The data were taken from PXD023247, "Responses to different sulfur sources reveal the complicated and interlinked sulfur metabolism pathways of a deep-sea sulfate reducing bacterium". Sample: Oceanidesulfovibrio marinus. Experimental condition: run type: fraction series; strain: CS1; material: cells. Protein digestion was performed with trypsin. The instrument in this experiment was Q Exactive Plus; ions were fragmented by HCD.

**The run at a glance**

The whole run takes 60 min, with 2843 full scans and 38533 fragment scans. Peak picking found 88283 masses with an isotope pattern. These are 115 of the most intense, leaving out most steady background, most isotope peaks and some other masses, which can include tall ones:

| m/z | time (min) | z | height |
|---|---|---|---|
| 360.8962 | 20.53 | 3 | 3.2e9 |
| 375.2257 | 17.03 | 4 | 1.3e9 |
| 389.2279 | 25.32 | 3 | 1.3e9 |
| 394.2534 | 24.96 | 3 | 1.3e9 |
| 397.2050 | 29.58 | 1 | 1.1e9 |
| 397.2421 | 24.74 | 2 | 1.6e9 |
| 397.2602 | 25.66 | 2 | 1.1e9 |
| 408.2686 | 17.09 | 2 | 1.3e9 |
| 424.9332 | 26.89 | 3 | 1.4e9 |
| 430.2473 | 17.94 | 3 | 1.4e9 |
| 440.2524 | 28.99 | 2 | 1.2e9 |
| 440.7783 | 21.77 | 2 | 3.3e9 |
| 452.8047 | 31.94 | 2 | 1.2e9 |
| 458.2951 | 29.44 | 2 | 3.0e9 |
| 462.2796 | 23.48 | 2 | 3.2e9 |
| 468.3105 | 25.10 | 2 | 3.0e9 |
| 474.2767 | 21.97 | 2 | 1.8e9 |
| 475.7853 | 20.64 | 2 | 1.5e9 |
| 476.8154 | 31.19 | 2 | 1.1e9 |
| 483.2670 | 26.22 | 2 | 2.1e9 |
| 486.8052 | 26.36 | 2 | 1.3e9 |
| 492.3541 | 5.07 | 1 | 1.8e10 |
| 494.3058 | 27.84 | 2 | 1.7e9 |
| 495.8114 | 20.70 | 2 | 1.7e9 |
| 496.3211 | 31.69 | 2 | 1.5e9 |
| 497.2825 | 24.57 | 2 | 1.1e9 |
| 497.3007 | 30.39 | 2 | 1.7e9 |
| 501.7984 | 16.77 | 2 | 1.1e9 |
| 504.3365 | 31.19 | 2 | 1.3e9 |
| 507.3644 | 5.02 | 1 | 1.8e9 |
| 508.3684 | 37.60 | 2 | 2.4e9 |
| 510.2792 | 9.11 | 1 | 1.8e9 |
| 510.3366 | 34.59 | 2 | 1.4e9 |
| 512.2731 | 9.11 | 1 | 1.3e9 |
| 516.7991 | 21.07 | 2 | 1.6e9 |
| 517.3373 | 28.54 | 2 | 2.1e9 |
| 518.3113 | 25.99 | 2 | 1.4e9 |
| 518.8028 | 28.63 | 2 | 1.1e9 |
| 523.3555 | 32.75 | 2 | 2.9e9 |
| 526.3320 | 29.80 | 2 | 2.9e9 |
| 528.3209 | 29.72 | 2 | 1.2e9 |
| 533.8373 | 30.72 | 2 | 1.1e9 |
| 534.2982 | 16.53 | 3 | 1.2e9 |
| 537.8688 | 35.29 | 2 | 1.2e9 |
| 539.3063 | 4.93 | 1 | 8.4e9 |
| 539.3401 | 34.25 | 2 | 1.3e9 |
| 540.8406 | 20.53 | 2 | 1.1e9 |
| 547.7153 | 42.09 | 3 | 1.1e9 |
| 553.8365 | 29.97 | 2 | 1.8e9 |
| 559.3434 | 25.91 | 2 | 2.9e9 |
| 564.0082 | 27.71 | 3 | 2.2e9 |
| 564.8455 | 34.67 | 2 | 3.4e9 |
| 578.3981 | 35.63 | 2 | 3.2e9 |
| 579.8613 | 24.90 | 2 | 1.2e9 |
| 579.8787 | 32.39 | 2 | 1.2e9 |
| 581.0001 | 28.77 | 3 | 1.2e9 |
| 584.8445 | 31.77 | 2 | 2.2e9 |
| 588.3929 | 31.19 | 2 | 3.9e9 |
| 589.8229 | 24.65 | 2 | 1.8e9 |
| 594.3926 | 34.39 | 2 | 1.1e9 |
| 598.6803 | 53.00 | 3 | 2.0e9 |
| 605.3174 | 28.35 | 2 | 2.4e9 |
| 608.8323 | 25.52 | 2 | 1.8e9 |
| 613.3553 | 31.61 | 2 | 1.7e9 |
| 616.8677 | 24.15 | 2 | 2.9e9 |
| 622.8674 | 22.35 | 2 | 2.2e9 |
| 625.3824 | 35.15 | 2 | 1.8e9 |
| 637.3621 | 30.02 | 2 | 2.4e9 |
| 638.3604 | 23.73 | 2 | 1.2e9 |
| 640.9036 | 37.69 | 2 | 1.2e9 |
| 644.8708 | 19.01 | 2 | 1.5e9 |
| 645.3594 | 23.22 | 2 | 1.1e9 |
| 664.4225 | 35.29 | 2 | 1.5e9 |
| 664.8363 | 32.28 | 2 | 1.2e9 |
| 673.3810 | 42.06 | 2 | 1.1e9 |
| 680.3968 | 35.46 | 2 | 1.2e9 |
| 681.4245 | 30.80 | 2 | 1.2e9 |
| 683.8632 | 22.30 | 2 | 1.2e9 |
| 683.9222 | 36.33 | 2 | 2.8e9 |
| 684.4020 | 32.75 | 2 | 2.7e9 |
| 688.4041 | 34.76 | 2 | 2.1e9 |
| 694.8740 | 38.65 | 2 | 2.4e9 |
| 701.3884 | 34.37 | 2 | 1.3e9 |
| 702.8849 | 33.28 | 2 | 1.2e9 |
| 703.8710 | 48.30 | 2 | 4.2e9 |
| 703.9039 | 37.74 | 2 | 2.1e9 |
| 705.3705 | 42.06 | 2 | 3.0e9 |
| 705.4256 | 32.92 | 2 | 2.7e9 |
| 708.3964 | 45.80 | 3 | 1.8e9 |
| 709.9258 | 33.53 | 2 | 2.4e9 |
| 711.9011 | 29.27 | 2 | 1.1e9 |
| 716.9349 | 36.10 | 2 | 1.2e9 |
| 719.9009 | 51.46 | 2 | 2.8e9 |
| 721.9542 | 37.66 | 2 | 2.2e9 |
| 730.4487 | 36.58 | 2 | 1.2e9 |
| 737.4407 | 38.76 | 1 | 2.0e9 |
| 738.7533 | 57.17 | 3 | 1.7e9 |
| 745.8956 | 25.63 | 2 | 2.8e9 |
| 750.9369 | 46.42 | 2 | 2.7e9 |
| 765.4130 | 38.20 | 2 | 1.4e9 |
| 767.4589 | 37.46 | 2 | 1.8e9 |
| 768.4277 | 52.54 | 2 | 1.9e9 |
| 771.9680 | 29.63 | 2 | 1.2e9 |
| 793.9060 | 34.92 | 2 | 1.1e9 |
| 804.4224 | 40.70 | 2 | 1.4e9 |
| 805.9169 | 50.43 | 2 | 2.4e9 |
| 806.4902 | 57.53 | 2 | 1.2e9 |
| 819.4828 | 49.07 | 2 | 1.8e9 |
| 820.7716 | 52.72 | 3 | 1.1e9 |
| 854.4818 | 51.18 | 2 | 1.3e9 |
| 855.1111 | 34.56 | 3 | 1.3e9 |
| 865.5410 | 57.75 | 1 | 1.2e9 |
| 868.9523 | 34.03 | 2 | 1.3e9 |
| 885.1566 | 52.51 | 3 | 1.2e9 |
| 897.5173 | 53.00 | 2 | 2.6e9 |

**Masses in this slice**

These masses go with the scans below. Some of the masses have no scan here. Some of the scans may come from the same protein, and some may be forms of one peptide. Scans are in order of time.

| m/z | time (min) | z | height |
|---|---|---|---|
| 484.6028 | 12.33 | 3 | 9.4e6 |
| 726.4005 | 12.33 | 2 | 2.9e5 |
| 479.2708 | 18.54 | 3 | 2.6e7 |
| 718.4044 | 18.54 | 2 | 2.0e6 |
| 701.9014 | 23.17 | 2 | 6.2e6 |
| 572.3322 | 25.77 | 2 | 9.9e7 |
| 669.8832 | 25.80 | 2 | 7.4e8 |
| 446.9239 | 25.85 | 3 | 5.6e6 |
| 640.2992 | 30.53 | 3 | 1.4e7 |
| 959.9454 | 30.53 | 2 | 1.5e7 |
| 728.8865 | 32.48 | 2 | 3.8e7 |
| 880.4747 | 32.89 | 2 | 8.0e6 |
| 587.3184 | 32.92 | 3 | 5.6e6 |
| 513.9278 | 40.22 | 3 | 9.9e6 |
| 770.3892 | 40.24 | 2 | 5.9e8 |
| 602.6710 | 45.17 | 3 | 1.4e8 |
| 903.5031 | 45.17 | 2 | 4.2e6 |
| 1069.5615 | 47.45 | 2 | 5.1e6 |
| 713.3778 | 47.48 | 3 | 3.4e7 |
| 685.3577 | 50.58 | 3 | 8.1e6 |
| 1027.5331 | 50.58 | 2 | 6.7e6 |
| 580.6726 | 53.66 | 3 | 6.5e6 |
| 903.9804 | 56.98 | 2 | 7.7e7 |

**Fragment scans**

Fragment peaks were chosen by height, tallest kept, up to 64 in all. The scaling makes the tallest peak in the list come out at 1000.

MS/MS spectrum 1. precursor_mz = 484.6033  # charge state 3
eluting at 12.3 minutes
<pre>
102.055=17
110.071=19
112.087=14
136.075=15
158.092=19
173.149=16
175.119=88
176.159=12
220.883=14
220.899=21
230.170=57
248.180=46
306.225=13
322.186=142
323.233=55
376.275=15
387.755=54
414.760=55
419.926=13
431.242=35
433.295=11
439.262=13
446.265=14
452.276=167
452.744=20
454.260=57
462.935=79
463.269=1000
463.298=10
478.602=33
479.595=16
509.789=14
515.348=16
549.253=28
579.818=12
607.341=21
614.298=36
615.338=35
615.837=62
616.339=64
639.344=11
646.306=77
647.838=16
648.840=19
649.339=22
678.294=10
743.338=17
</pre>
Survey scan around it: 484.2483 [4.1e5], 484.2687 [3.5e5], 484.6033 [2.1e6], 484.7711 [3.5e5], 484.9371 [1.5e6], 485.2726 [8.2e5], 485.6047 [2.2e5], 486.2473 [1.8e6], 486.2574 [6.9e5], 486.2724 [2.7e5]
Fragment ions:
- 102.055: imm(E)
- 112.087: imm(R-NH3)
- 158.092: y1-NH3
- 175.119: y1
- 230.170: cleaved tag
- 323.233: y3²⁺
- 387.755: y4²⁺
- 452.276: y5²⁺
- 463.269: parent-CH4SO³⁺
- 478.602: parent-H2O³⁺
- 509.789: y6²⁺
- 515.348: y2-NH3
- 549.253: b3
- 614.298: b4-CH4SO
- 639.344: b7²⁺
- 678.294: b4
- 743.338: b5-CH4SO
Possible peptides: {"(tmt)-GM(ox)DEELK(tmt)R": "confident, 99%"}

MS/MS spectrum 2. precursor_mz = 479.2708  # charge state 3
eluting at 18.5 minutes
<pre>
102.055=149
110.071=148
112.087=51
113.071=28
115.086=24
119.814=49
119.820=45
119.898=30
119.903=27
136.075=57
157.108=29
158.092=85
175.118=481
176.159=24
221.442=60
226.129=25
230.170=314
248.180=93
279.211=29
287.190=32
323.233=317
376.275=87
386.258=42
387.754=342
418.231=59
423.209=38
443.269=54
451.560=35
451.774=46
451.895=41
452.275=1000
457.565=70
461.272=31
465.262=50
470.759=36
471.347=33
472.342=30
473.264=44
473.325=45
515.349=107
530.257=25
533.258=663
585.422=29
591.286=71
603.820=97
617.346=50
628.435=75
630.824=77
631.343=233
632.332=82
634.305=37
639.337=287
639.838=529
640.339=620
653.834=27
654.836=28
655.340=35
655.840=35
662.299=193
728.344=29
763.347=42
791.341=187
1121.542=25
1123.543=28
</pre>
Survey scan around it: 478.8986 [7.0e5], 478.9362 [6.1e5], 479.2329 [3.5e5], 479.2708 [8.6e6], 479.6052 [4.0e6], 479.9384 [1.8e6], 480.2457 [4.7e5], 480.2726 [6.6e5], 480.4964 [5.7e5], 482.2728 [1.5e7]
Relative to scan 1, this peptide measures about 16.00 Da lighter. Shared peaks include scan 1's y1, y3²⁺, y4²⁺ and y5²⁺. Moved by the same mass, divided by the ion's charge: that scan's b3 to 533.258, b4 to 662.299, b7²⁺ to 631.343.
Fragment ions:
- 102.055: imm(E)
- 112.087: imm(R-NH3)
- 157.108: y1-H2O
- 158.092: y1-NH3
- 175.118: y1
- 230.170: cleaved tag
- 287.190: b1
- 323.233: y3²⁺
- 387.754: y4²⁺
- 418.231: b2
- 443.269: y5-H2O²⁺
- 452.275: y5²⁺
- 471.347: int(LK(tmt))
- 473.264: parent-H2O³⁺
- 515.349: y2-NH3
- 533.258: b3
- 628.435: y3-NH3
- 631.343: b7²⁺
- 634.305: a4
- 662.299: b4
- 763.347: a5
- 791.341: b5
Possible peptides: {"(tmt)-GMDEELK(tmt)R": "confident, 99%"}

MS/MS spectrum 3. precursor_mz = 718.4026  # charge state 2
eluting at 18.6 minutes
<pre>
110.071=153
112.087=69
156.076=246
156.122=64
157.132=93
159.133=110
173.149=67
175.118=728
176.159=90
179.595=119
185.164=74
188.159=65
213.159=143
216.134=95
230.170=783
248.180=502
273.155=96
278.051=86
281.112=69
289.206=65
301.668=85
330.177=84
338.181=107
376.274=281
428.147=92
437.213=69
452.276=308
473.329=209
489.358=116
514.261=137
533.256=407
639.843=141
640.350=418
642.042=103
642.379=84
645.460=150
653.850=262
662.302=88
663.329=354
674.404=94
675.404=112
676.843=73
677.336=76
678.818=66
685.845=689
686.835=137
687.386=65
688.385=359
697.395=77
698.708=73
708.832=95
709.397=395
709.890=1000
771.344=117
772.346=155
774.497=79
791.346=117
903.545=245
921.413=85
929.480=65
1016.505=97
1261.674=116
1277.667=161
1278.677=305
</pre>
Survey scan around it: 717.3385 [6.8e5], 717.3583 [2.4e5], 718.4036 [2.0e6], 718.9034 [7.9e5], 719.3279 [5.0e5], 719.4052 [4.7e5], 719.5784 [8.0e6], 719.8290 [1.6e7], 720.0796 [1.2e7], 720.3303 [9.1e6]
The same neutral mass as scan 2, at another charge and at about the same time. The peaks in common include scan 2's b3, b4, b5, y1 and y5²⁺.
Fragment ions:
- 112.087: imm(R-NH3)
- 175.118: y1
- 230.170: cleaved tag
- 452.276: y5²⁺
- 533.256: b3
- 645.460: y3
- 662.302: b4
- 709.397: parent-H2O²⁺
- 709.890: parent-NH3²⁺
- 774.497: y4
- 791.346: b5
- 903.545: y5
- 1261.674: b7
Possible peptides: {"(tmt)-GMDEELK(tmt)R": "fairly confident, 95%"}

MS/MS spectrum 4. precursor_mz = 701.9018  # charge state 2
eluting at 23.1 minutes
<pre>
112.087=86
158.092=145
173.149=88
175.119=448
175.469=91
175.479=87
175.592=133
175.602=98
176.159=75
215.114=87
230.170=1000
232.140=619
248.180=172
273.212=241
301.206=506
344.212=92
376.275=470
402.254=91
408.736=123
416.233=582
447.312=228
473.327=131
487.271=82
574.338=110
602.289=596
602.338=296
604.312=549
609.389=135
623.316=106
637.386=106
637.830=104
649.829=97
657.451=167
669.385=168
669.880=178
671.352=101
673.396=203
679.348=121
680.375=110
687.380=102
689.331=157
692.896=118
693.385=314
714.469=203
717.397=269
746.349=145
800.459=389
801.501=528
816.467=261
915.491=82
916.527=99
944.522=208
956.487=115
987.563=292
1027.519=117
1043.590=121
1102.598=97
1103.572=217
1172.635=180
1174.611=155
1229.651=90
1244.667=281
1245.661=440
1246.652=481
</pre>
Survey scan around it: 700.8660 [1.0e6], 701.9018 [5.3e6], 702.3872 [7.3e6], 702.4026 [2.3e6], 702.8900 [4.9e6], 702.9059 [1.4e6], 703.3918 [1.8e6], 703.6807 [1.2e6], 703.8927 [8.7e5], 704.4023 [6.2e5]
Fragment ions:
- 230.170: cleaved tag
- 273.212: a1
- 301.206: b1
- 376.275: y1
- 416.233: b2
- 447.312: y2
- 487.271: b3
- 657.451: y4
- 689.331: b5
- 692.896: parent-H2O²⁺
- 693.385: parent-NH3²⁺
- 714.469: y5
- 746.349: b6
- 801.501: y6
- 916.527: y7
- 956.487: b8
- 987.563: y8
- 1027.519: b9
- 1102.598: y9
Possible peptides: {"(tmt)-ADADSGPLAK(tmt)": "confident, 99%"}

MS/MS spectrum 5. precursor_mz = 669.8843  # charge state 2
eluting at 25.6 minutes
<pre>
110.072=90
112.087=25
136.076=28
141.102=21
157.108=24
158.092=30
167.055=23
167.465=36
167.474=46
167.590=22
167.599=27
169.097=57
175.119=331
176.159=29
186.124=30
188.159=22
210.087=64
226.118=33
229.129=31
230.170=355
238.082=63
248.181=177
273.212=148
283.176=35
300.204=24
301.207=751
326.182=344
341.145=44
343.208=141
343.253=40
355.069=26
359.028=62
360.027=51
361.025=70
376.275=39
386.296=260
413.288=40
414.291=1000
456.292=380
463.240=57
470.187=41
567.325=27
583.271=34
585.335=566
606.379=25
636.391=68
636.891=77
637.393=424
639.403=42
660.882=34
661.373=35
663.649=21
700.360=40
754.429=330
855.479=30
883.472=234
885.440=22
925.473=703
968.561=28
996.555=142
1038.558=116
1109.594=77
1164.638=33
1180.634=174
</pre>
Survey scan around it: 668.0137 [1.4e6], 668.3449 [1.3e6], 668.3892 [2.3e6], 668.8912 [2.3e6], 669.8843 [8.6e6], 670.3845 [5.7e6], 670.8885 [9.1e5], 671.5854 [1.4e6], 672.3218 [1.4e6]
Fragment ions:
- 112.087: imm(R-NH3)
- 141.102: int(PA-CO)
- 157.108: y1-H2O
- 158.092: y1-NH3
- 169.097: int(PA)
- 175.119: y1
- 226.118: int(PQ)
- 229.129: y2-NH3
- 230.170: cleaved tag
- 273.212: a1
- 301.207: b1
- 326.182: y3-NH3
- 341.145: int(PQD)
- 343.208: y3
- 386.296: a2
- 414.291: b2
- 456.292: y4
- 463.240: y8²⁺
- 470.187: int(PQDE)
- 567.325: y5-H2O
- 583.271: int(PQDEL)
- 585.335: y5
- 639.403: b4
- 660.882: parent-H2O²⁺
- 661.373: parent-NH3²⁺
- 700.360: y6
- 754.429: b5
- 855.479: a6
- 883.472: b6
- 925.473: y8
- 968.561: a7
- 996.555: b7
- 1038.558: y9
- 1164.638: b9
Possible peptides: {"(tmt)-AIPQDELPAR": "confident, 99%"}

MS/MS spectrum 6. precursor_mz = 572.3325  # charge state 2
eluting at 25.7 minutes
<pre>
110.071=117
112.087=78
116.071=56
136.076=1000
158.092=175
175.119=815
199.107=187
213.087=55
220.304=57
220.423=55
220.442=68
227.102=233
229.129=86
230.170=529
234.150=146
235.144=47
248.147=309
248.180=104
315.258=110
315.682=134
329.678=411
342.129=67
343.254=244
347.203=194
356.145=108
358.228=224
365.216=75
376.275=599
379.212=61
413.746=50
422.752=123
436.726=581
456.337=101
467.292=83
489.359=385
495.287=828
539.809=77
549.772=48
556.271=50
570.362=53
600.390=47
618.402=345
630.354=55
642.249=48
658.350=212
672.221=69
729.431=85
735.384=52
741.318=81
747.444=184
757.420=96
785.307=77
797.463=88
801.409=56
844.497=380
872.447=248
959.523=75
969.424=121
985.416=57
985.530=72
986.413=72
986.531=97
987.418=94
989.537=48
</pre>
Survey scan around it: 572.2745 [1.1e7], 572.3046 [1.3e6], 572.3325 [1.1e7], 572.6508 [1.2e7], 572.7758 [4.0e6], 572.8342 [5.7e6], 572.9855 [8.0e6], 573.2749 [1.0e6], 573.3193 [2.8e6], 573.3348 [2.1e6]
Fragment ions:
- 112.087: imm(R-NH3)
- 158.092: y1-NH3
- 175.119: y1
- 229.129: y2-NH3
- 230.170: cleaved tag
- 315.258: a1
- 343.254: b1
- 347.203: y3
- 456.337: b2
- 556.271: y5-NH3
- 797.463: b5
- 801.409: y7
Possible peptides: {"(tmt)-IIDPETAR": "fairly confident, 95%"}
Looks chimeric with: (tmt)-QHYVDPEELK(tmt) (3+, m/z 572.65): y1 376.275, y2 489.359, b2 495.287, y3 618.402, b3 658.350, y4 747.444, b4 757.420, y5 844.497, b5 872.447, y6 959.523

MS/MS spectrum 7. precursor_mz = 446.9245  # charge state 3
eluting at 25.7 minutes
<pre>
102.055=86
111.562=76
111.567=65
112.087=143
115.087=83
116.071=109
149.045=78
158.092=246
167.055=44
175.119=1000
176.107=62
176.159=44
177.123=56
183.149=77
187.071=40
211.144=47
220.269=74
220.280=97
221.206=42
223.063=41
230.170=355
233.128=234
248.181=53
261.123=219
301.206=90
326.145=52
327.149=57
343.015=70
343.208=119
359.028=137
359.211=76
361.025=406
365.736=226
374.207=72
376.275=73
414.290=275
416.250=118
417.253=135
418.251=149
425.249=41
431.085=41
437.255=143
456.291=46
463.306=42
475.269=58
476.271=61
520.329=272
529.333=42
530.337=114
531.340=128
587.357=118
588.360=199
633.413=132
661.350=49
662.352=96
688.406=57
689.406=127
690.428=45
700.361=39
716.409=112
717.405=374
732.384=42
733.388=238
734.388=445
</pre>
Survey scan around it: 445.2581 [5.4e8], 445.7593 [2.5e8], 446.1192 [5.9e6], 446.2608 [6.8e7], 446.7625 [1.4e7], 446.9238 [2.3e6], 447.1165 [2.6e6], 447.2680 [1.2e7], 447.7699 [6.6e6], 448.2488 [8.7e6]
The same neutral mass as scan 5, in a different charge state and at about the same time. The peaks in common include scan 5's b1, b2, y1, y3, y4 and y6.
Fragment ions:
- 102.055: imm(E)
- 112.087: imm(R-NH3)
- 158.092: y1-NH3
- 175.119: y1
- 230.170: cleaved tag
- 301.206: b1
- 343.208: y3
- 414.290: b2
- 456.291: y4
- 700.361: y6
Possible peptides: {"(tmt)-AIPQDELPAR": "confident, 98%"}

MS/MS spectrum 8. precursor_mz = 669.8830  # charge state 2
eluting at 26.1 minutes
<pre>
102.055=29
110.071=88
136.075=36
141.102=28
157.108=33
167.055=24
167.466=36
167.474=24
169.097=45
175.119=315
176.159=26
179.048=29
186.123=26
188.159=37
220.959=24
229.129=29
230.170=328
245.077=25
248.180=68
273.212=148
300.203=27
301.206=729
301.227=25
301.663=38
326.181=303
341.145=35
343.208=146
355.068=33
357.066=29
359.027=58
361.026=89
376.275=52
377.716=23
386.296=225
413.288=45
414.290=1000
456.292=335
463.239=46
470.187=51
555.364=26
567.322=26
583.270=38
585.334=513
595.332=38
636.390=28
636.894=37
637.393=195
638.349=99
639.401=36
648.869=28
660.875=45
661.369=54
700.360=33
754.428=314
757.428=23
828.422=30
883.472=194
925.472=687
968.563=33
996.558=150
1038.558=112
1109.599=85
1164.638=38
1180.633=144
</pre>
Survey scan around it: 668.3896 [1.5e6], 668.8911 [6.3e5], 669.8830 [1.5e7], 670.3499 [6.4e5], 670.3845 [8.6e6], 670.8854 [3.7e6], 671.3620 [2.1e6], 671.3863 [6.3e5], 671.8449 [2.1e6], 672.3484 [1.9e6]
The same neutral mass as scan 7, at another charge and at about the same time. Shared peaks include scan 7's b1, b2, y1, y3, y4 and y6.
Fragment ions:
- 102.055: imm(E)
- 141.102: int(PA-CO)
- 157.108: y1-H2O
- 169.097: int(PA)
- 175.119: y1
- 229.129: y2-NH3
- 230.170: cleaved tag
- 245.077: int(DE)
- 273.212: a1
- 301.206: b1
- 326.181: y3-NH3
- 341.145: int(PQD)
- 343.208: y3
- 386.296: a2
- 414.290: b2
- 456.292: y4
- 463.239: y8²⁺
- 470.187: int(PQDE)
- 567.322: y5-H2O
- 583.270: int(PQDEL)
- 585.334: y5
- 639.401: b4
- 660.875: parent-H2O²⁺
- 661.369: parent-NH3²⁺
- 700.360: y6
- 754.428: b5
- 828.422: y7
- 883.472: b6
- 925.472: y8
- 968.563: a7
- 996.558: b7
- 1038.558: y9
- 1164.638: b9
Possible peptides: {"(tmt)-AIPQDELPAR": "confident, 99%"}

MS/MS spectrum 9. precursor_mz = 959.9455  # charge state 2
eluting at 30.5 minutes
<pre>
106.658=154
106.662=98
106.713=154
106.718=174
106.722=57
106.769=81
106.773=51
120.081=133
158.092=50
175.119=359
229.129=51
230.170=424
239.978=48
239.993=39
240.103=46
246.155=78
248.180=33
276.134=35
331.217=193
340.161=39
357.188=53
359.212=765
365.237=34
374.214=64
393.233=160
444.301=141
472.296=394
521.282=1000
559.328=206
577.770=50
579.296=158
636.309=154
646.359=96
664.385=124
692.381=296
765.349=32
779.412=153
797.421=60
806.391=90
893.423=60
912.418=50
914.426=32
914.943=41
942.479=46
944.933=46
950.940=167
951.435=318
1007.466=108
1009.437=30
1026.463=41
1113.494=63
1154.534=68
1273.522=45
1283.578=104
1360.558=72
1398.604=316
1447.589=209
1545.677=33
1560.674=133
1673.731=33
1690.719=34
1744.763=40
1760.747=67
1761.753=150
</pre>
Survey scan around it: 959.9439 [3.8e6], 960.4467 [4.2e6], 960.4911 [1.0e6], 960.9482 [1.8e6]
Fragment ions:
- 120.081: imm(F)
- 158.092: y1-NH3
- 175.119: y1
- 229.129: y2-NH3
- 230.170: cleaved tag
- 246.155: y2
- 276.134: int(FQ)
- 331.217: a1
- 357.188: y3-NH3
- 359.212: b1
- 374.214: y3
- 444.301: a2
- 472.296: b2
- 521.282: y4
- 559.328: b3
- 636.309: y5
- 646.359: b4
- 765.349: y6
- 806.391: b5
- 893.423: b6
- 912.418: y7
- 950.940: parent-H2O²⁺
- 951.435: parent-NH3²⁺
- 1007.466: b7
- 1009.437: y8-NH3
- 1026.463: y8
- 1113.494: y9
- 1154.534: b8
- 1273.522: y10
- 1283.578: b9
- 1360.558: y11
- 1398.604: b10
- 1447.589: y12
- 1545.677: b11
- 1560.674: y13
- 1673.731: b12
- 1744.763: b13
Possible peptides: {"(tmt)-EISSC(cam)SNFEDFQAR": "confident, 99%"}

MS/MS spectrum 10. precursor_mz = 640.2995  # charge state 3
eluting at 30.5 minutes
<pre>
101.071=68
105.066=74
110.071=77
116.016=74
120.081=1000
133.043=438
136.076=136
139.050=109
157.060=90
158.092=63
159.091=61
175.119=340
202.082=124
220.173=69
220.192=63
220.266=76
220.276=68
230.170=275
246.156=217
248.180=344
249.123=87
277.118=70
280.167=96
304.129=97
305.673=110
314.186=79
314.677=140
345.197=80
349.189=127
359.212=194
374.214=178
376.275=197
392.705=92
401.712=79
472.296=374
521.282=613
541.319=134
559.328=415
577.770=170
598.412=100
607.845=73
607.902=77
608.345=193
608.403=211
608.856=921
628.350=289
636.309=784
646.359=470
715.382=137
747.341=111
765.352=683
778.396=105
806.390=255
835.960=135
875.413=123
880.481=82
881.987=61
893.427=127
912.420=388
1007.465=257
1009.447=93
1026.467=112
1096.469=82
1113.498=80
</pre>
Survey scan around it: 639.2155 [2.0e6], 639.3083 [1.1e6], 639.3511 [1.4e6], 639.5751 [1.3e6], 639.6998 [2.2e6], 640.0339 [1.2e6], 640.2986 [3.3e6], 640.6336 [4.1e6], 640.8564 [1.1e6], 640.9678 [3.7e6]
The same neutral mass as scan 9, in a different charge state and at about the same time. Shared peaks include that scan's y2, y3, y4, y5, y6, y7, y8 and y9.
Fragment ions:
- 101.071: imm(Q)
- 120.081: imm(F)
- 133.043: imm(C(cam))
- 158.092: y1-NH3
- 175.119: y1
- 202.082: int(SN)
- 230.170: cleaved tag
- 246.156: y2
- 249.123: int(FE-CO)
- 277.118: int(FE)
- 359.212: b1
- 374.214: y3
- 472.296: b2
- 521.282: y4
- 541.319: b3-H2O
- 559.328: b3
- 628.350: b4-H2O
- 636.309: y5
- 646.359: b4
- 747.341: y6-H2O
- 765.352: y6
- 778.396: a5
- 806.390: b5
- 875.413: b6-H2O
- 893.427: b6
- 912.420: y7
- 1007.465: b7
- 1026.467: y8
- 1096.469: y9-NH3
- 1113.498: y9
Possible peptides: {"(tmt)-EISSC(cam)SNFEDFQAR": "confident, 99%"}

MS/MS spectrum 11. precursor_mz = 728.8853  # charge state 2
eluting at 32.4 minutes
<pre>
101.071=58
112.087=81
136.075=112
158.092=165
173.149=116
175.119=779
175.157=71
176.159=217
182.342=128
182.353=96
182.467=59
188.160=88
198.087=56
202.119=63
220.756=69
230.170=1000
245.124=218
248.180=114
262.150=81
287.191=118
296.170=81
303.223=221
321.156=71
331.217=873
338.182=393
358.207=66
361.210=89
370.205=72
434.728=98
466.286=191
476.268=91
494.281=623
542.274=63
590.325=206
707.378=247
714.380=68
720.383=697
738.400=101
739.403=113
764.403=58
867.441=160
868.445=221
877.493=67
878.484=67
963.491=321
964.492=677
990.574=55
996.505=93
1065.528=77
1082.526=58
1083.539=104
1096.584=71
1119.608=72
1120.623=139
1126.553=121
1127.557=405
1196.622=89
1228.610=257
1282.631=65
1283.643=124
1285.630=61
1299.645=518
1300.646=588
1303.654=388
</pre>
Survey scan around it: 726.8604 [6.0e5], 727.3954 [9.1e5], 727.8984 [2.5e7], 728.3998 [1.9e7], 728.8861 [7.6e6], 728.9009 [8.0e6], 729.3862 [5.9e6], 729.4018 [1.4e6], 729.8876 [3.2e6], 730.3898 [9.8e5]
Fragment ions:
- 101.071: imm(Q)
- 112.087: imm(R-NH3)
- 136.075: imm(Y)
- 158.092: y1-NH3
- 175.119: y1
- 230.170: cleaved tag
- 245.124: y2-NH3
- 262.150: y2
- 303.223: a1
- 331.217: b1
- 358.207: y3-NH3
- 466.286: a2
- 476.268: b2-H2O
- 494.281: b2
- 590.325: y5
- 738.400: b4
- 867.441: b5
- 963.491: y8
- 1082.526: b7
- 1126.553: y9
Possible peptides: {"(tmt)-TYPFEQSLSR": "confident, 99%"}

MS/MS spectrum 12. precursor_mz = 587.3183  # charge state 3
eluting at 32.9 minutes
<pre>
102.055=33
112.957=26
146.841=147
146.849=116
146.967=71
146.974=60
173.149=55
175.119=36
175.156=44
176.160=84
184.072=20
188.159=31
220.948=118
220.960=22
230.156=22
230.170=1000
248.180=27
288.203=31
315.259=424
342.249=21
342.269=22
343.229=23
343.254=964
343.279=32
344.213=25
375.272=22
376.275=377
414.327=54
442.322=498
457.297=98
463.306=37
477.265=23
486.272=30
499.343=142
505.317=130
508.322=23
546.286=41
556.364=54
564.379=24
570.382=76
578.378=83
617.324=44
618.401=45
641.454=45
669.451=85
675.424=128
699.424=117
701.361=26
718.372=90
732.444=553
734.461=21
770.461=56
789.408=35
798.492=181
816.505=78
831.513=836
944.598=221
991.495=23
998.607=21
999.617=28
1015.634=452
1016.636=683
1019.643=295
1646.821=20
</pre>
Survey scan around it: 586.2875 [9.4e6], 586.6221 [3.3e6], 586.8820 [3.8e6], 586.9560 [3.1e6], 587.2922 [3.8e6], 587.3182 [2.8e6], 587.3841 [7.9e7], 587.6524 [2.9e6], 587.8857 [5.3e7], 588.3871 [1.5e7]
Fragment ions:
- 102.055: imm(E)
- 175.119: y1
- 230.170: cleaved tag
- 288.203: y2
- 344.213: b1
- 457.297: b2
- 546.286: y4
- 570.382: b3
- 617.324: y5
- 699.424: b4
- 718.372: y6
- 770.461: b5
- 789.408: y7
Possible peptides: {"(tmt)-NILEANSATAEELR": "fairly confident, 90%"}
Looks chimeric with: (tmt)-IVGGLEK(tmt) (2+, m/z 587.38): y1 376.275, b2 442.322, b3 499.343, y2 505.317, b4 556.364, y3 618.401, b5 669.451, y4 675.424, y5 732.444, b6 798.492, y6 831.513

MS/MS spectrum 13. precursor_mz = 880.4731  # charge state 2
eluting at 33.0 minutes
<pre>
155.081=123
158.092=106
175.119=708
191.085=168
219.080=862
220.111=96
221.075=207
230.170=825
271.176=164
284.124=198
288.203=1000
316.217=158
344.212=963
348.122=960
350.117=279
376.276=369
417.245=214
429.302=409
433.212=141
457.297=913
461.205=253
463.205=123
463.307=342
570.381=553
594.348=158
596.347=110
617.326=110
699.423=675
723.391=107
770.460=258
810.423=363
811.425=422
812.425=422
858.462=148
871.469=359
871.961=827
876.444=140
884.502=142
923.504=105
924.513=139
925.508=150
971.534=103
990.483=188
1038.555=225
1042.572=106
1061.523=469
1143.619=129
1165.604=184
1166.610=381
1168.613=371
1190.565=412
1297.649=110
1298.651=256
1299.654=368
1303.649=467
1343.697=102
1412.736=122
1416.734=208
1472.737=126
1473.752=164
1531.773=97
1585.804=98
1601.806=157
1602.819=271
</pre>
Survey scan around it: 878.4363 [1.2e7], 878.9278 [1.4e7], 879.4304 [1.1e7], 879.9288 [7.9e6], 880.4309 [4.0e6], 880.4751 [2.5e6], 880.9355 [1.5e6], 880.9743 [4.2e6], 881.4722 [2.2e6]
Same neutral mass as scan 12, in a different charge state and at about the same time. The peaks in common include scan 12's b1, b2, b3, b4, b5, y1, y2 and y5.
Fragment ions:
- 158.092: y1-NH3
- 175.119: y1
- 230.170: cleaved tag
- 271.176: y2-NH3
- 288.203: y2
- 316.217: a1
- 344.212: b1
- 417.245: y3
- 429.302: a2
- 457.297: b2
- 570.381: b3
- 617.326: y5
- 699.423: b4
- 770.460: b5
- 871.469: parent-H2O²⁺
- 871.961: parent-NH3²⁺
- 876.444: y8
- 884.502: b6
- 971.534: b7
- 990.483: y9
- 1042.572: b8
- 1061.523: y10
- 1143.619: b9
- 1190.565: y11
- 1303.649: y12
- 1343.697: b11
- 1416.734: y13
- 1472.737: b12
- 1473.752: b12 isotope
Possible peptides: {"(tmt)-NILEANSATAEELR": "confident, 99%"}

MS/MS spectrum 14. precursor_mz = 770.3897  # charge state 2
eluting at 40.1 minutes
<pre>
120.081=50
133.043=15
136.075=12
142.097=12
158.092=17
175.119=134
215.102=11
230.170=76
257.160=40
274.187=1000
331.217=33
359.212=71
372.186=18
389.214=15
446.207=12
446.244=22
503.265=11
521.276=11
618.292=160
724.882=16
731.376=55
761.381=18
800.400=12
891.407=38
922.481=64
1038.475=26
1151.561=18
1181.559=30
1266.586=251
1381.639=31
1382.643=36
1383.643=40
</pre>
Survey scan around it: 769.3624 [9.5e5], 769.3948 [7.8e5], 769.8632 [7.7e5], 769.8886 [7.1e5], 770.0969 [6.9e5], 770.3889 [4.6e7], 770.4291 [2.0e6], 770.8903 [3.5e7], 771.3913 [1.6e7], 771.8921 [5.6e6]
Fragment ions:
- 120.081: imm(F)
- 133.043: imm(C(cam))
- 158.092: y1-NH3
- 175.119: y1
- 215.102: int(DV)
- 230.170: cleaved tag
- 257.160: y2-NH3
- 274.187: y2
- 331.217: a1
- 359.212: b1
- 372.186: y3-NH3
- 389.214: y3
- 446.244: b2
- 503.265: b3
- 618.292: b4
- 731.376: b5
- 761.381: parent-H2O²⁺
- 891.407: b6
- 922.481: y7
- 1038.475: b7
- 1151.561: b8
- 1181.559: y10
- 1266.586: b9
Possible peptides: {"(tmt)-ESGDIC(cam)FLDVR": "confident, 99%"}

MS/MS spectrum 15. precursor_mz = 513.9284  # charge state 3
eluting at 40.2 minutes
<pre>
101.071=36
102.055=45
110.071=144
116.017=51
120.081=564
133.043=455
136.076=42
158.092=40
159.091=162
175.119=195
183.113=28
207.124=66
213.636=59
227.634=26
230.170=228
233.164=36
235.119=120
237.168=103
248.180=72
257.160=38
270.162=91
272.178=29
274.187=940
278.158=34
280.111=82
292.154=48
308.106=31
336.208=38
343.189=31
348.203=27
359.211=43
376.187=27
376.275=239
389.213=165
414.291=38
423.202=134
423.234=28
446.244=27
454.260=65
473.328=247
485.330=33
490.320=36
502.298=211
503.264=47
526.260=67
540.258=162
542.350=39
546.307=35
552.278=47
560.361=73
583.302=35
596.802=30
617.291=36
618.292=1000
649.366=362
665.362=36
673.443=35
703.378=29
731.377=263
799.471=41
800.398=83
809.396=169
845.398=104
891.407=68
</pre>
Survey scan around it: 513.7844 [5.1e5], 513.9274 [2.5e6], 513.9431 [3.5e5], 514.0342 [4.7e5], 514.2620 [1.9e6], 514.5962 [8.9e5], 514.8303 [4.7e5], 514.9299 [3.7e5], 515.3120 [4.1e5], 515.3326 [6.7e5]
Same neutral mass as scan 14, at another charge and at about the same time. Recurring here: scan 14's b2, b3, b4, b5, b6, y1, y2 and y3.
Fragment ions:
- 102.055: imm(E)
- 120.081: imm(F)
- 133.043: imm(C(cam))
- 158.092: y1-NH3
- 175.119: y1
- 230.170: cleaved tag
- 257.160: y2-NH3
- 274.187: y2
- 280.111: int(C(cam)F-CO)
- 308.106: int(C(cam)F)
- 359.211: b1
- 376.187: int(FLD)
- 389.213: y3
- 446.244: b2
- 502.298: y4
- 503.264: b3
- 618.292: b4
- 649.366: y5
- 703.378: a5
- 731.377: b5
- 809.396: y6
- 891.407: b6
Possible peptides: {"(tmt)-ESGDIC(cam)FLDVR": "confident, 99%"}

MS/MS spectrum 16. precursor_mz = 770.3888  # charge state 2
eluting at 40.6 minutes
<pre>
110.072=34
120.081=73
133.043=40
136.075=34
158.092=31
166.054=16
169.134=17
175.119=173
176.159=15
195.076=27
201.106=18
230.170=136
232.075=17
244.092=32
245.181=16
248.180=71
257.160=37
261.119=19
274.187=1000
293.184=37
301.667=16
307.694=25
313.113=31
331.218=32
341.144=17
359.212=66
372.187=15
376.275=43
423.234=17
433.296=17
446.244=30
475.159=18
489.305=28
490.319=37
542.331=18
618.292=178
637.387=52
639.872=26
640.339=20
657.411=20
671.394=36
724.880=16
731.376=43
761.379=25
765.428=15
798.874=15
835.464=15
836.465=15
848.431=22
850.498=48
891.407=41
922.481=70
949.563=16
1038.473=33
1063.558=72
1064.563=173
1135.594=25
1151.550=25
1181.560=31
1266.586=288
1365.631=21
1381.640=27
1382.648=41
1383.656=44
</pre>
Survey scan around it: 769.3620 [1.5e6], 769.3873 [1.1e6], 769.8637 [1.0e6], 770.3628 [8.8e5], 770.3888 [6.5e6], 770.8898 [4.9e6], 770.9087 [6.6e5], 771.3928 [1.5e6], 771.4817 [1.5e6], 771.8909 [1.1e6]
Same neutral mass as scan 15, at another charge and at about the same time. Shared peaks include that scan's b1, b2, b4, b5, b6, y1 and y2.
Fragment ions:
- 120.081: imm(F)
- 133.043: imm(C(cam))
- 158.092: y1-NH3
- 175.119: y1
- 230.170: cleaved tag
- 257.160: y2-NH3
- 274.187: y2
- 331.218: a1
- 359.212: b1
- 372.187: y3-NH3
- 446.244: b2
- 618.292: b4
- 731.376: b5
- 761.379: parent-H2O²⁺
- 891.407: b6
- 922.481: y7
- 1038.473: b7
- 1151.550: b8
- 1181.560: y10
- 1266.586: b9
Possible peptides: {"(tmt)-ESGDIC(cam)FLDVR": "confident, 99%"}

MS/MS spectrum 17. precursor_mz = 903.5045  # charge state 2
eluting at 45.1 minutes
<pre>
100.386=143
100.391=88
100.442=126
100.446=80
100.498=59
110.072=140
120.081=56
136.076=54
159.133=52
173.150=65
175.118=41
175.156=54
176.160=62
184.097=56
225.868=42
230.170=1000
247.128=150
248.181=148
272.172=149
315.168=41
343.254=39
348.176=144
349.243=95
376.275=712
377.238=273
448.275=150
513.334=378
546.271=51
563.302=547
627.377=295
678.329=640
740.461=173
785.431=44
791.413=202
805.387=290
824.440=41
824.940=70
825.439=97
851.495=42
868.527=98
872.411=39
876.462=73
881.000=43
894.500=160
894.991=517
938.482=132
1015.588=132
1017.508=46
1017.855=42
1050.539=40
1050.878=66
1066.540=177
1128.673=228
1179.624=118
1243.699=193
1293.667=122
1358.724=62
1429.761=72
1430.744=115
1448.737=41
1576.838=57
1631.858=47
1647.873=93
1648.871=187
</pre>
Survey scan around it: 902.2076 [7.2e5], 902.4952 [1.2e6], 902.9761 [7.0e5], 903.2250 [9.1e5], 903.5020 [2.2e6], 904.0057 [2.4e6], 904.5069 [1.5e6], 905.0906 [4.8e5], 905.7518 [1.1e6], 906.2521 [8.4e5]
Fragment ions:
- 110.072: imm(H)
- 120.081: imm(F)
- 230.170: cleaved tag
- 349.243: a1
- 376.275: y1
- 377.238: b1
- 448.275: b2
- 513.334: y2
- 563.302: b3
- 627.377: y3
- 678.329: b4
- 740.461: y4
- 791.413: b5
- 851.495: y5-NH3
- 868.527: y5
- 894.500: parent-H2O²⁺
- 894.991: parent-NH3²⁺
- 938.482: b6
- 1015.588: y6
- 1066.540: b7
- 1128.673: y7
- 1179.624: b8
- 1243.699: y8
- 1293.667: b9
- 1358.724: y9
- 1429.761: y10
Possible peptides: {"(tmt)-FADDLFQLNHK(tmt)": "confident, 99%"}

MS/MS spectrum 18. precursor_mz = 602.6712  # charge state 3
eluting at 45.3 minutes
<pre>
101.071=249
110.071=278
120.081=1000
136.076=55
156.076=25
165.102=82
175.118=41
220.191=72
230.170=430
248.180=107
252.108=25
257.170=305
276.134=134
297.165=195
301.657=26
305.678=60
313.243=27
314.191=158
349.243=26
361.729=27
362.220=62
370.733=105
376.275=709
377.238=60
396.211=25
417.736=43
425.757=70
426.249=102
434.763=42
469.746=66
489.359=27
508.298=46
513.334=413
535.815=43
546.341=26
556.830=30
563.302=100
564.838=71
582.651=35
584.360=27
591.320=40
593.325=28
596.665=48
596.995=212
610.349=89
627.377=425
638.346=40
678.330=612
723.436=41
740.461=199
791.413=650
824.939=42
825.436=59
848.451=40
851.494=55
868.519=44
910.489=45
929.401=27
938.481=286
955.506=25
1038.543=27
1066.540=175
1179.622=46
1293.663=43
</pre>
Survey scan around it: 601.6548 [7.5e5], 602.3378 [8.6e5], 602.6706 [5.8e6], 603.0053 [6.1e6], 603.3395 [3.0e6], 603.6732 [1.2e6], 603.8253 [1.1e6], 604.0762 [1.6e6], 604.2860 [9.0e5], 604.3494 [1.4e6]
Same neutral mass as scan 17, at another charge and at about the same time. The peaks in common include scan 17's b7, b8, b9, y1, y2, y3, y4 and y5.
Fragment ions:
- 101.071: imm(Q)
- 110.071: imm(H)
- 120.081: imm(F)
- 230.170: cleaved tag
- 252.108: int(NH)
- 257.170: y2²⁺
- 276.134: int(FQ)
- 305.678: y3-NH3²⁺
- 314.191: y3²⁺
- 349.243: a1
- 362.220: y4-NH3²⁺
- 370.733: y4²⁺
- 376.275: y1
- 377.238: b1
- 426.249: y5-NH3²⁺
- 434.763: y5²⁺
- 508.298: y6²⁺
- 513.334: y2
- 563.302: b3
- 564.838: y7²⁺
- 596.665: parent-H2O³⁺
- 596.995: parent-NH3³⁺
- 610.349: y3-NH3
- 627.377: y3
- 678.330: b4
- 723.436: y4-NH3
- 740.461: y4
- 791.413: b5
- 851.494: y5-NH3
- 868.519: y5
- 910.489: a6
- 938.481: b6
- 1038.543: a7
- 1066.540: b7
- 1179.622: b8
- 1293.663: b9
Possible peptides: {"(tmt)-FADDLFQLNHK(tmt)": "confident, 99%"}

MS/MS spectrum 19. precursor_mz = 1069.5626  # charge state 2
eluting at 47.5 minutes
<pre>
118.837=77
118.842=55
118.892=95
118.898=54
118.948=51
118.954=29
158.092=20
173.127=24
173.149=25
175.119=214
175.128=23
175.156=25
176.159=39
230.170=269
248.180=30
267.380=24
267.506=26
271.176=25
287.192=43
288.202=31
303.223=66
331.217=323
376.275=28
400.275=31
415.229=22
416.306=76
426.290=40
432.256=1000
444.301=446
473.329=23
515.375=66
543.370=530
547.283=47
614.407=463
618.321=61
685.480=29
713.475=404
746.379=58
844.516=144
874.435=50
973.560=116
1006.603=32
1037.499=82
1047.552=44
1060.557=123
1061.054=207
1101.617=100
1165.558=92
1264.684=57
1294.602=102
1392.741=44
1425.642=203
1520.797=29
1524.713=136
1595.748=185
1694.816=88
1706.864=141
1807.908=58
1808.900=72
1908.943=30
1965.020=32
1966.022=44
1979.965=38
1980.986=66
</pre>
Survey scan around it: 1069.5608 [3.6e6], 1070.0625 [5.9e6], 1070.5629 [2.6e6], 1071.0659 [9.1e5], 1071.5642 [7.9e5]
Fragment ions:
- 158.092: y1-NH3
- 175.119: y1
- 230.170: cleaved tag
- 271.176: y2-NH3
- 288.202: y2
- 303.223: a1
- 331.217: b1
- 415.229: y4-NH3
- 416.306: a2
- 426.290: b2-H2O
- 432.256: y4
- 444.301: b2
- 515.375: a3
- 543.370: b3
- 547.283: y5
- 614.407: b4
- 618.321: y6
- 685.480: a5
- 713.475: b5
- 746.379: y7
- 844.516: b6
- 874.435: y8
- 973.560: b7
- 1037.499: y9
- 1060.557: parent-H2O²⁺
- 1061.054: parent-NH3²⁺
- 1101.617: b8
- 1165.558: y10
- 1264.684: b9
- 1294.602: y11
- 1392.741: b10
- 1425.642: y12
- 1520.797: b11
- 1524.713: y13
- 1595.748: y14
- 1694.816: y15
- 1706.864: b13
- 1807.908: y16
- 1808.900: y16 isotope
Possible peptides: {"(tmt)-TLVAVMEQYQQADGSIR": "confident, 99%"}

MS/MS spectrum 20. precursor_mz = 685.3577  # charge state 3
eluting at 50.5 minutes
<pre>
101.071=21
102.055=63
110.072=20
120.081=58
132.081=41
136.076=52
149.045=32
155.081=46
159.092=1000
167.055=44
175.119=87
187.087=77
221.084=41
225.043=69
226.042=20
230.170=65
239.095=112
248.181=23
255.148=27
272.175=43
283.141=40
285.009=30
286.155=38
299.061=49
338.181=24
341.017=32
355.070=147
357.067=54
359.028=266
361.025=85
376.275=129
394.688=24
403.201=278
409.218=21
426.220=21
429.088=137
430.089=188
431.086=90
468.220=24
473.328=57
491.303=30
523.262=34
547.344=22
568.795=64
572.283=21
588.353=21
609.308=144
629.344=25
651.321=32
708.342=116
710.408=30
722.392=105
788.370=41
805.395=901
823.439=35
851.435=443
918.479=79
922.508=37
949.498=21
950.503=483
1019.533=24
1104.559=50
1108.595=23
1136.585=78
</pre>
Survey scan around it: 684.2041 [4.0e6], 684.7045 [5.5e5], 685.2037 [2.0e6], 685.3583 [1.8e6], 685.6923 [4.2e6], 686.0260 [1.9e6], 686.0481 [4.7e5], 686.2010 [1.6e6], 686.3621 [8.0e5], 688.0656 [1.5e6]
Fragment ions:
- 101.071: imm(Q)
- 102.055: imm(E)
- 136.076: imm(Y)
- 155.081: int(PG)
- 159.092: imm(W)
- 175.119: y1
- 230.170: cleaved tag
- 283.141: int(PGQ)
- 286.155: int(VW)
- 338.181: y2
- 394.688: y7-NH3²⁺
- 403.201: y7²⁺
- 409.218: y3
- 468.220: int(PGQNA)
- 523.262: y4
- 609.308: b3
- 651.321: y5
- 708.342: y6
- 722.392: b4
- 788.370: y7-NH3
- 805.395: y7
- 823.439: a5
- 851.435: b5
- 918.479: y8
- 922.508: a6
- 950.503: b6
- 1104.559: y9
- 1108.595: a7
- 1136.585: b7
Possible peptides: {"(tmt)-TYDLEVWLPGQNAYR": "confident, 99%"}

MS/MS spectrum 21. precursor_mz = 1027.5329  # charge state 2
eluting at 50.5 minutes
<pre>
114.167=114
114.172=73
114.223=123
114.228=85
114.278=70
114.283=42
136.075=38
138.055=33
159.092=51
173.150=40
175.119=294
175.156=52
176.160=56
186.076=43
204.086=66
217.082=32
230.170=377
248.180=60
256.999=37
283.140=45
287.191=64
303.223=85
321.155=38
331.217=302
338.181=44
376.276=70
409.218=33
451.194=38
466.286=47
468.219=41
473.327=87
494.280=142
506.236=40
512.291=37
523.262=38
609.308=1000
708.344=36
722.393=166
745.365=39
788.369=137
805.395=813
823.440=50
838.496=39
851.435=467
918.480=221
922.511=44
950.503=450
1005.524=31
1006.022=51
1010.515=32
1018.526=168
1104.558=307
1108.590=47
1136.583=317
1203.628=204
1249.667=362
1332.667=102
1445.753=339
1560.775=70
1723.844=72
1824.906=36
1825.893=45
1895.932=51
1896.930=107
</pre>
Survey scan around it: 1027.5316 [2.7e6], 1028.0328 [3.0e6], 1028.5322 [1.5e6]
The same neutral mass as scan 20, at another charge and at about the same time. Recurring here: that scan's y1, y2, y3, y4, y6, y7, y8 and y9.
Fragment ions:
- 136.075: imm(Y)
- 159.092: imm(W)
- 175.119: y1
- 230.170: cleaved tag
- 283.140: int(PGQ)
- 303.223: a1
- 321.155: y2-NH3
- 331.217: b1
- 338.181: y2
- 409.218: y3
- 466.286: a2
- 468.219: int(PGQNA)
- 494.280: b2
- 506.236: y4-NH3
- 523.262: y4
- 609.308: b3
- 708.344: y6
- 722.393: b4
- 788.369: y7-NH3
- 805.395: y7
- 823.440: a5
- 851.435: b5
- 918.480: y8
- 922.511: a6
- 950.503: b6
- 1018.526: parent-H2O²⁺
- 1104.558: y9
- 1108.590: a7
- 1136.583: b7
- 1203.628: y10
- 1249.667: b8
- 1332.667: y11
- 1445.753: y12
- 1560.775: y13
- 1723.844: y14
Possible peptides: {"(tmt)-TYDLEVWLPGQNAYR": "confident, 99%"}

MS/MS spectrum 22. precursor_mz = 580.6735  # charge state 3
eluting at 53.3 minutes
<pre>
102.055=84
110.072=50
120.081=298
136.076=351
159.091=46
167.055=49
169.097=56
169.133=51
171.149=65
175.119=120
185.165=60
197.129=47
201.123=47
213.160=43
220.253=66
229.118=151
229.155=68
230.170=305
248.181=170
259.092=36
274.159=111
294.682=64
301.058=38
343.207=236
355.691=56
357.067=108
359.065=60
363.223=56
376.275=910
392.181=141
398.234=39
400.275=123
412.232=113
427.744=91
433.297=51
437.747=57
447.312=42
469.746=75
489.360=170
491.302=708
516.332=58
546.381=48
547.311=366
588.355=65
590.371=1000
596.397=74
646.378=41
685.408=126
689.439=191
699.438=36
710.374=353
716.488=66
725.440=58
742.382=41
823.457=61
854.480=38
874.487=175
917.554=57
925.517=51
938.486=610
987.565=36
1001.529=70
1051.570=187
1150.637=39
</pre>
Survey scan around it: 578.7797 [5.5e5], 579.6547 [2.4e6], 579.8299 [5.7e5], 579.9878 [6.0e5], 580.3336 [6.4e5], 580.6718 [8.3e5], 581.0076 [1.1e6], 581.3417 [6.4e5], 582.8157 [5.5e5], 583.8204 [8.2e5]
Fragment ions:
- 136.076: imm(Y)
- 185.165: int(LV-CO)
- 201.123: int(LD-CO)
- 213.160: int(LV)
- 229.118: int(LD)
- 230.170: cleaved tag
- 376.275: y1
- 392.181: int(YLD)
- 400.275: b2
- 491.302: y2
- 547.311: b3
- 590.371: y3
- 646.378: b4-CH4SO
- 689.439: y4
- 710.374: b4
- 823.457: b5
- 874.487: b6-CH4SO
- 917.554: y6
- 938.486: b6
- 987.565: b7-CH4SO
- 1051.570: b7
- 1150.637: b8
Possible peptides: {"(tmt)-GLM(ox)YLDLVVDK(tmt)": "confident, 99%"}

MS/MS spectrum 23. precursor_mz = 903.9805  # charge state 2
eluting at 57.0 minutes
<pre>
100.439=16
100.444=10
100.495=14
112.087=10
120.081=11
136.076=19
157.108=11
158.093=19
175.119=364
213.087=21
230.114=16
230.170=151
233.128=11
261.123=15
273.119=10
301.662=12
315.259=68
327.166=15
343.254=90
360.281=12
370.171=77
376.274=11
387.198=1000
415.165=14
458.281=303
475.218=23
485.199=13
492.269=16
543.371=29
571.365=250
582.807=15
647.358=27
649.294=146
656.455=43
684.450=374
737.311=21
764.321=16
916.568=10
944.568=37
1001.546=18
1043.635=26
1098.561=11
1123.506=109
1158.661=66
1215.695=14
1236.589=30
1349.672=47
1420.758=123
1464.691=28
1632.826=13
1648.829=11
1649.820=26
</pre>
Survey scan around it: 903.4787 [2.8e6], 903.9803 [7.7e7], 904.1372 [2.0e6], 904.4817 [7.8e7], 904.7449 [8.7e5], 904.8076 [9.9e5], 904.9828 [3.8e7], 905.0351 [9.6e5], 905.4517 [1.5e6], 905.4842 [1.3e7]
Fragment ions:
- 112.087: imm(R-NH3)
- 120.081: imm(F)
- 136.076: imm(Y)
- 157.108: y1-H2O
- 158.093: y1-NH3
- 175.119: y1
- 213.087: int(DP)
- 230.170: cleaved tag
- 233.128: int(PY-CO)
- 261.123: int(PY)
- 273.119: y2-NH3
- 315.259: a1
- 343.254: b1
- 370.171: y3-NH3
- 387.198: y3
- 458.281: b2
- 475.218: int(PYVD)
- 485.199: y4-NH3
- 543.371: a3
- 571.365: b3
- 649.294: y5
- 656.455: a4
- 684.450: b4
- 737.311: int(PYVDFD)
- 764.321: y6
- 916.568: a6
- 944.568: b6
- 1043.635: b7
- 1123.506: y9
- 1158.661: b8
- 1236.589: y10
- 1349.672: y11
- 1420.758: b10
- 1464.691: y12
- 1632.826: b12
Possible peptides: {"(tmt)-IDLLPYVDFDPDR": "confident, 99%"}

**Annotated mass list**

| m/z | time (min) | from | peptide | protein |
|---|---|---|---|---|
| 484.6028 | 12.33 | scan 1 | (tmt)-GM(ox)DEELK(tmt)R | serS |
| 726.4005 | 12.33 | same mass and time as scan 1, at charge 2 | (tmt)-GM(ox)DEELK(tmt)R | serS |
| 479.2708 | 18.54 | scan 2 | (tmt)-GMDEELK(tmt)R | serS |
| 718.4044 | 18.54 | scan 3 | (tmt)-GMDEELK(tmt)R | serS |
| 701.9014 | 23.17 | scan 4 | (tmt)-ADADSGPLAK(tmt) | Pyridine nucleotide-disulfide oxidoreductase (A0ABX6NGD9) |
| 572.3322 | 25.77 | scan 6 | (tmt)-IIDPETAR | General secretion pathway protein GspE (A0A6P1ZLK9) |
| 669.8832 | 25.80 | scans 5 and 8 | (tmt)-AIPQDELPAR | Pyridine nucleotide-disulfide oxidoreductase (A0ABX6NGD9) |
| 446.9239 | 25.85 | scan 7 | (tmt)-AIPQDELPAR | Pyridine nucleotide-disulfide oxidoreductase (A0ABX6NGD9) |
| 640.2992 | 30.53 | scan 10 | (tmt)-EISSC(cam)SNFEDFQAR | serS |
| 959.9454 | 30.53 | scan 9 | (tmt)-EISSC(cam)SNFEDFQAR | serS |
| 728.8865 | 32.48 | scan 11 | (tmt)-TYPFEQSLSR | General secretion pathway protein GspE (A0A6P1ZLK9) |
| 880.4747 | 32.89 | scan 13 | (tmt)-NILEANSATAEELR | hypB |
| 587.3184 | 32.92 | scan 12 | (tmt)-NILEANSATAEELR | hypB |
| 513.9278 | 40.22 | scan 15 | (tmt)-ESGDIC(cam)FLDVR | Pyridine nucleotide-disulfide oxidoreductase (A0ABX6NGD9) |
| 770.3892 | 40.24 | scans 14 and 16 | (tmt)-ESGDIC(cam)FLDVR | Pyridine nucleotide-disulfide oxidoreductase (A0ABX6NGD9) |
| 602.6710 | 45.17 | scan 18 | (tmt)-FADDLFQLNHK(tmt) | serS |
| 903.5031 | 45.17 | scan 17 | (tmt)-FADDLFQLNHK(tmt) | serS |
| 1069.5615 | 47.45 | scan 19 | (tmt)-TLVAVMEQYQQADGSIR | serS |
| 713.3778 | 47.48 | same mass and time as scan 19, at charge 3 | (tmt)-TLVAVMEQYQQADGSIR | serS |
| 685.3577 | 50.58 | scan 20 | (tmt)-TYDLEVWLPGQNAYR | serS |
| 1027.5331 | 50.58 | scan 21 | (tmt)-TYDLEVWLPGQNAYR | serS |
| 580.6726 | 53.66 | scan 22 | (tmt)-GLM(ox)YLDLVVDK(tmt) | Pyridine nucleotide-disulfide oxidoreductase (A0ABX6NGD9) |
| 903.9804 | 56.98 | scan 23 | (tmt)-IDLLPYVDFDPDR | hypB |

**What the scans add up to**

- Scans 1, 2, 3, 9, 10, 17, 18, 19, 20 and 21: 5 peptides of Serine--tRNA ligase (serS, A0A6P1ZL60). These scans cover residues 85-92, 214-224, 334-362 and 392-408 of its 427 residues.
- Scans 4, 5, 7, 8, 14, 15, 16 and 22: 4 peptides of Pyridine nucleotide-disulfide oxidoreductase (E8L03_12370, A0ABX6NGD9). These scans cover residues 383-393, 480-500 and 509-518 of its 570 residues.
- Scans 6 and 11: 2 peptides of General secretion pathway protein GspE (DQK91_01705, A0A6P1ZLK9). These scans cover residues 64-81 of its 555 residues.
- Scans 12, 13 and 23: 2 peptides of Hydrogenase accessory protein HypB (hypB, A0A6P1ZDI0). These scans cover residues 8-21 and 165-177 of its 221 residues.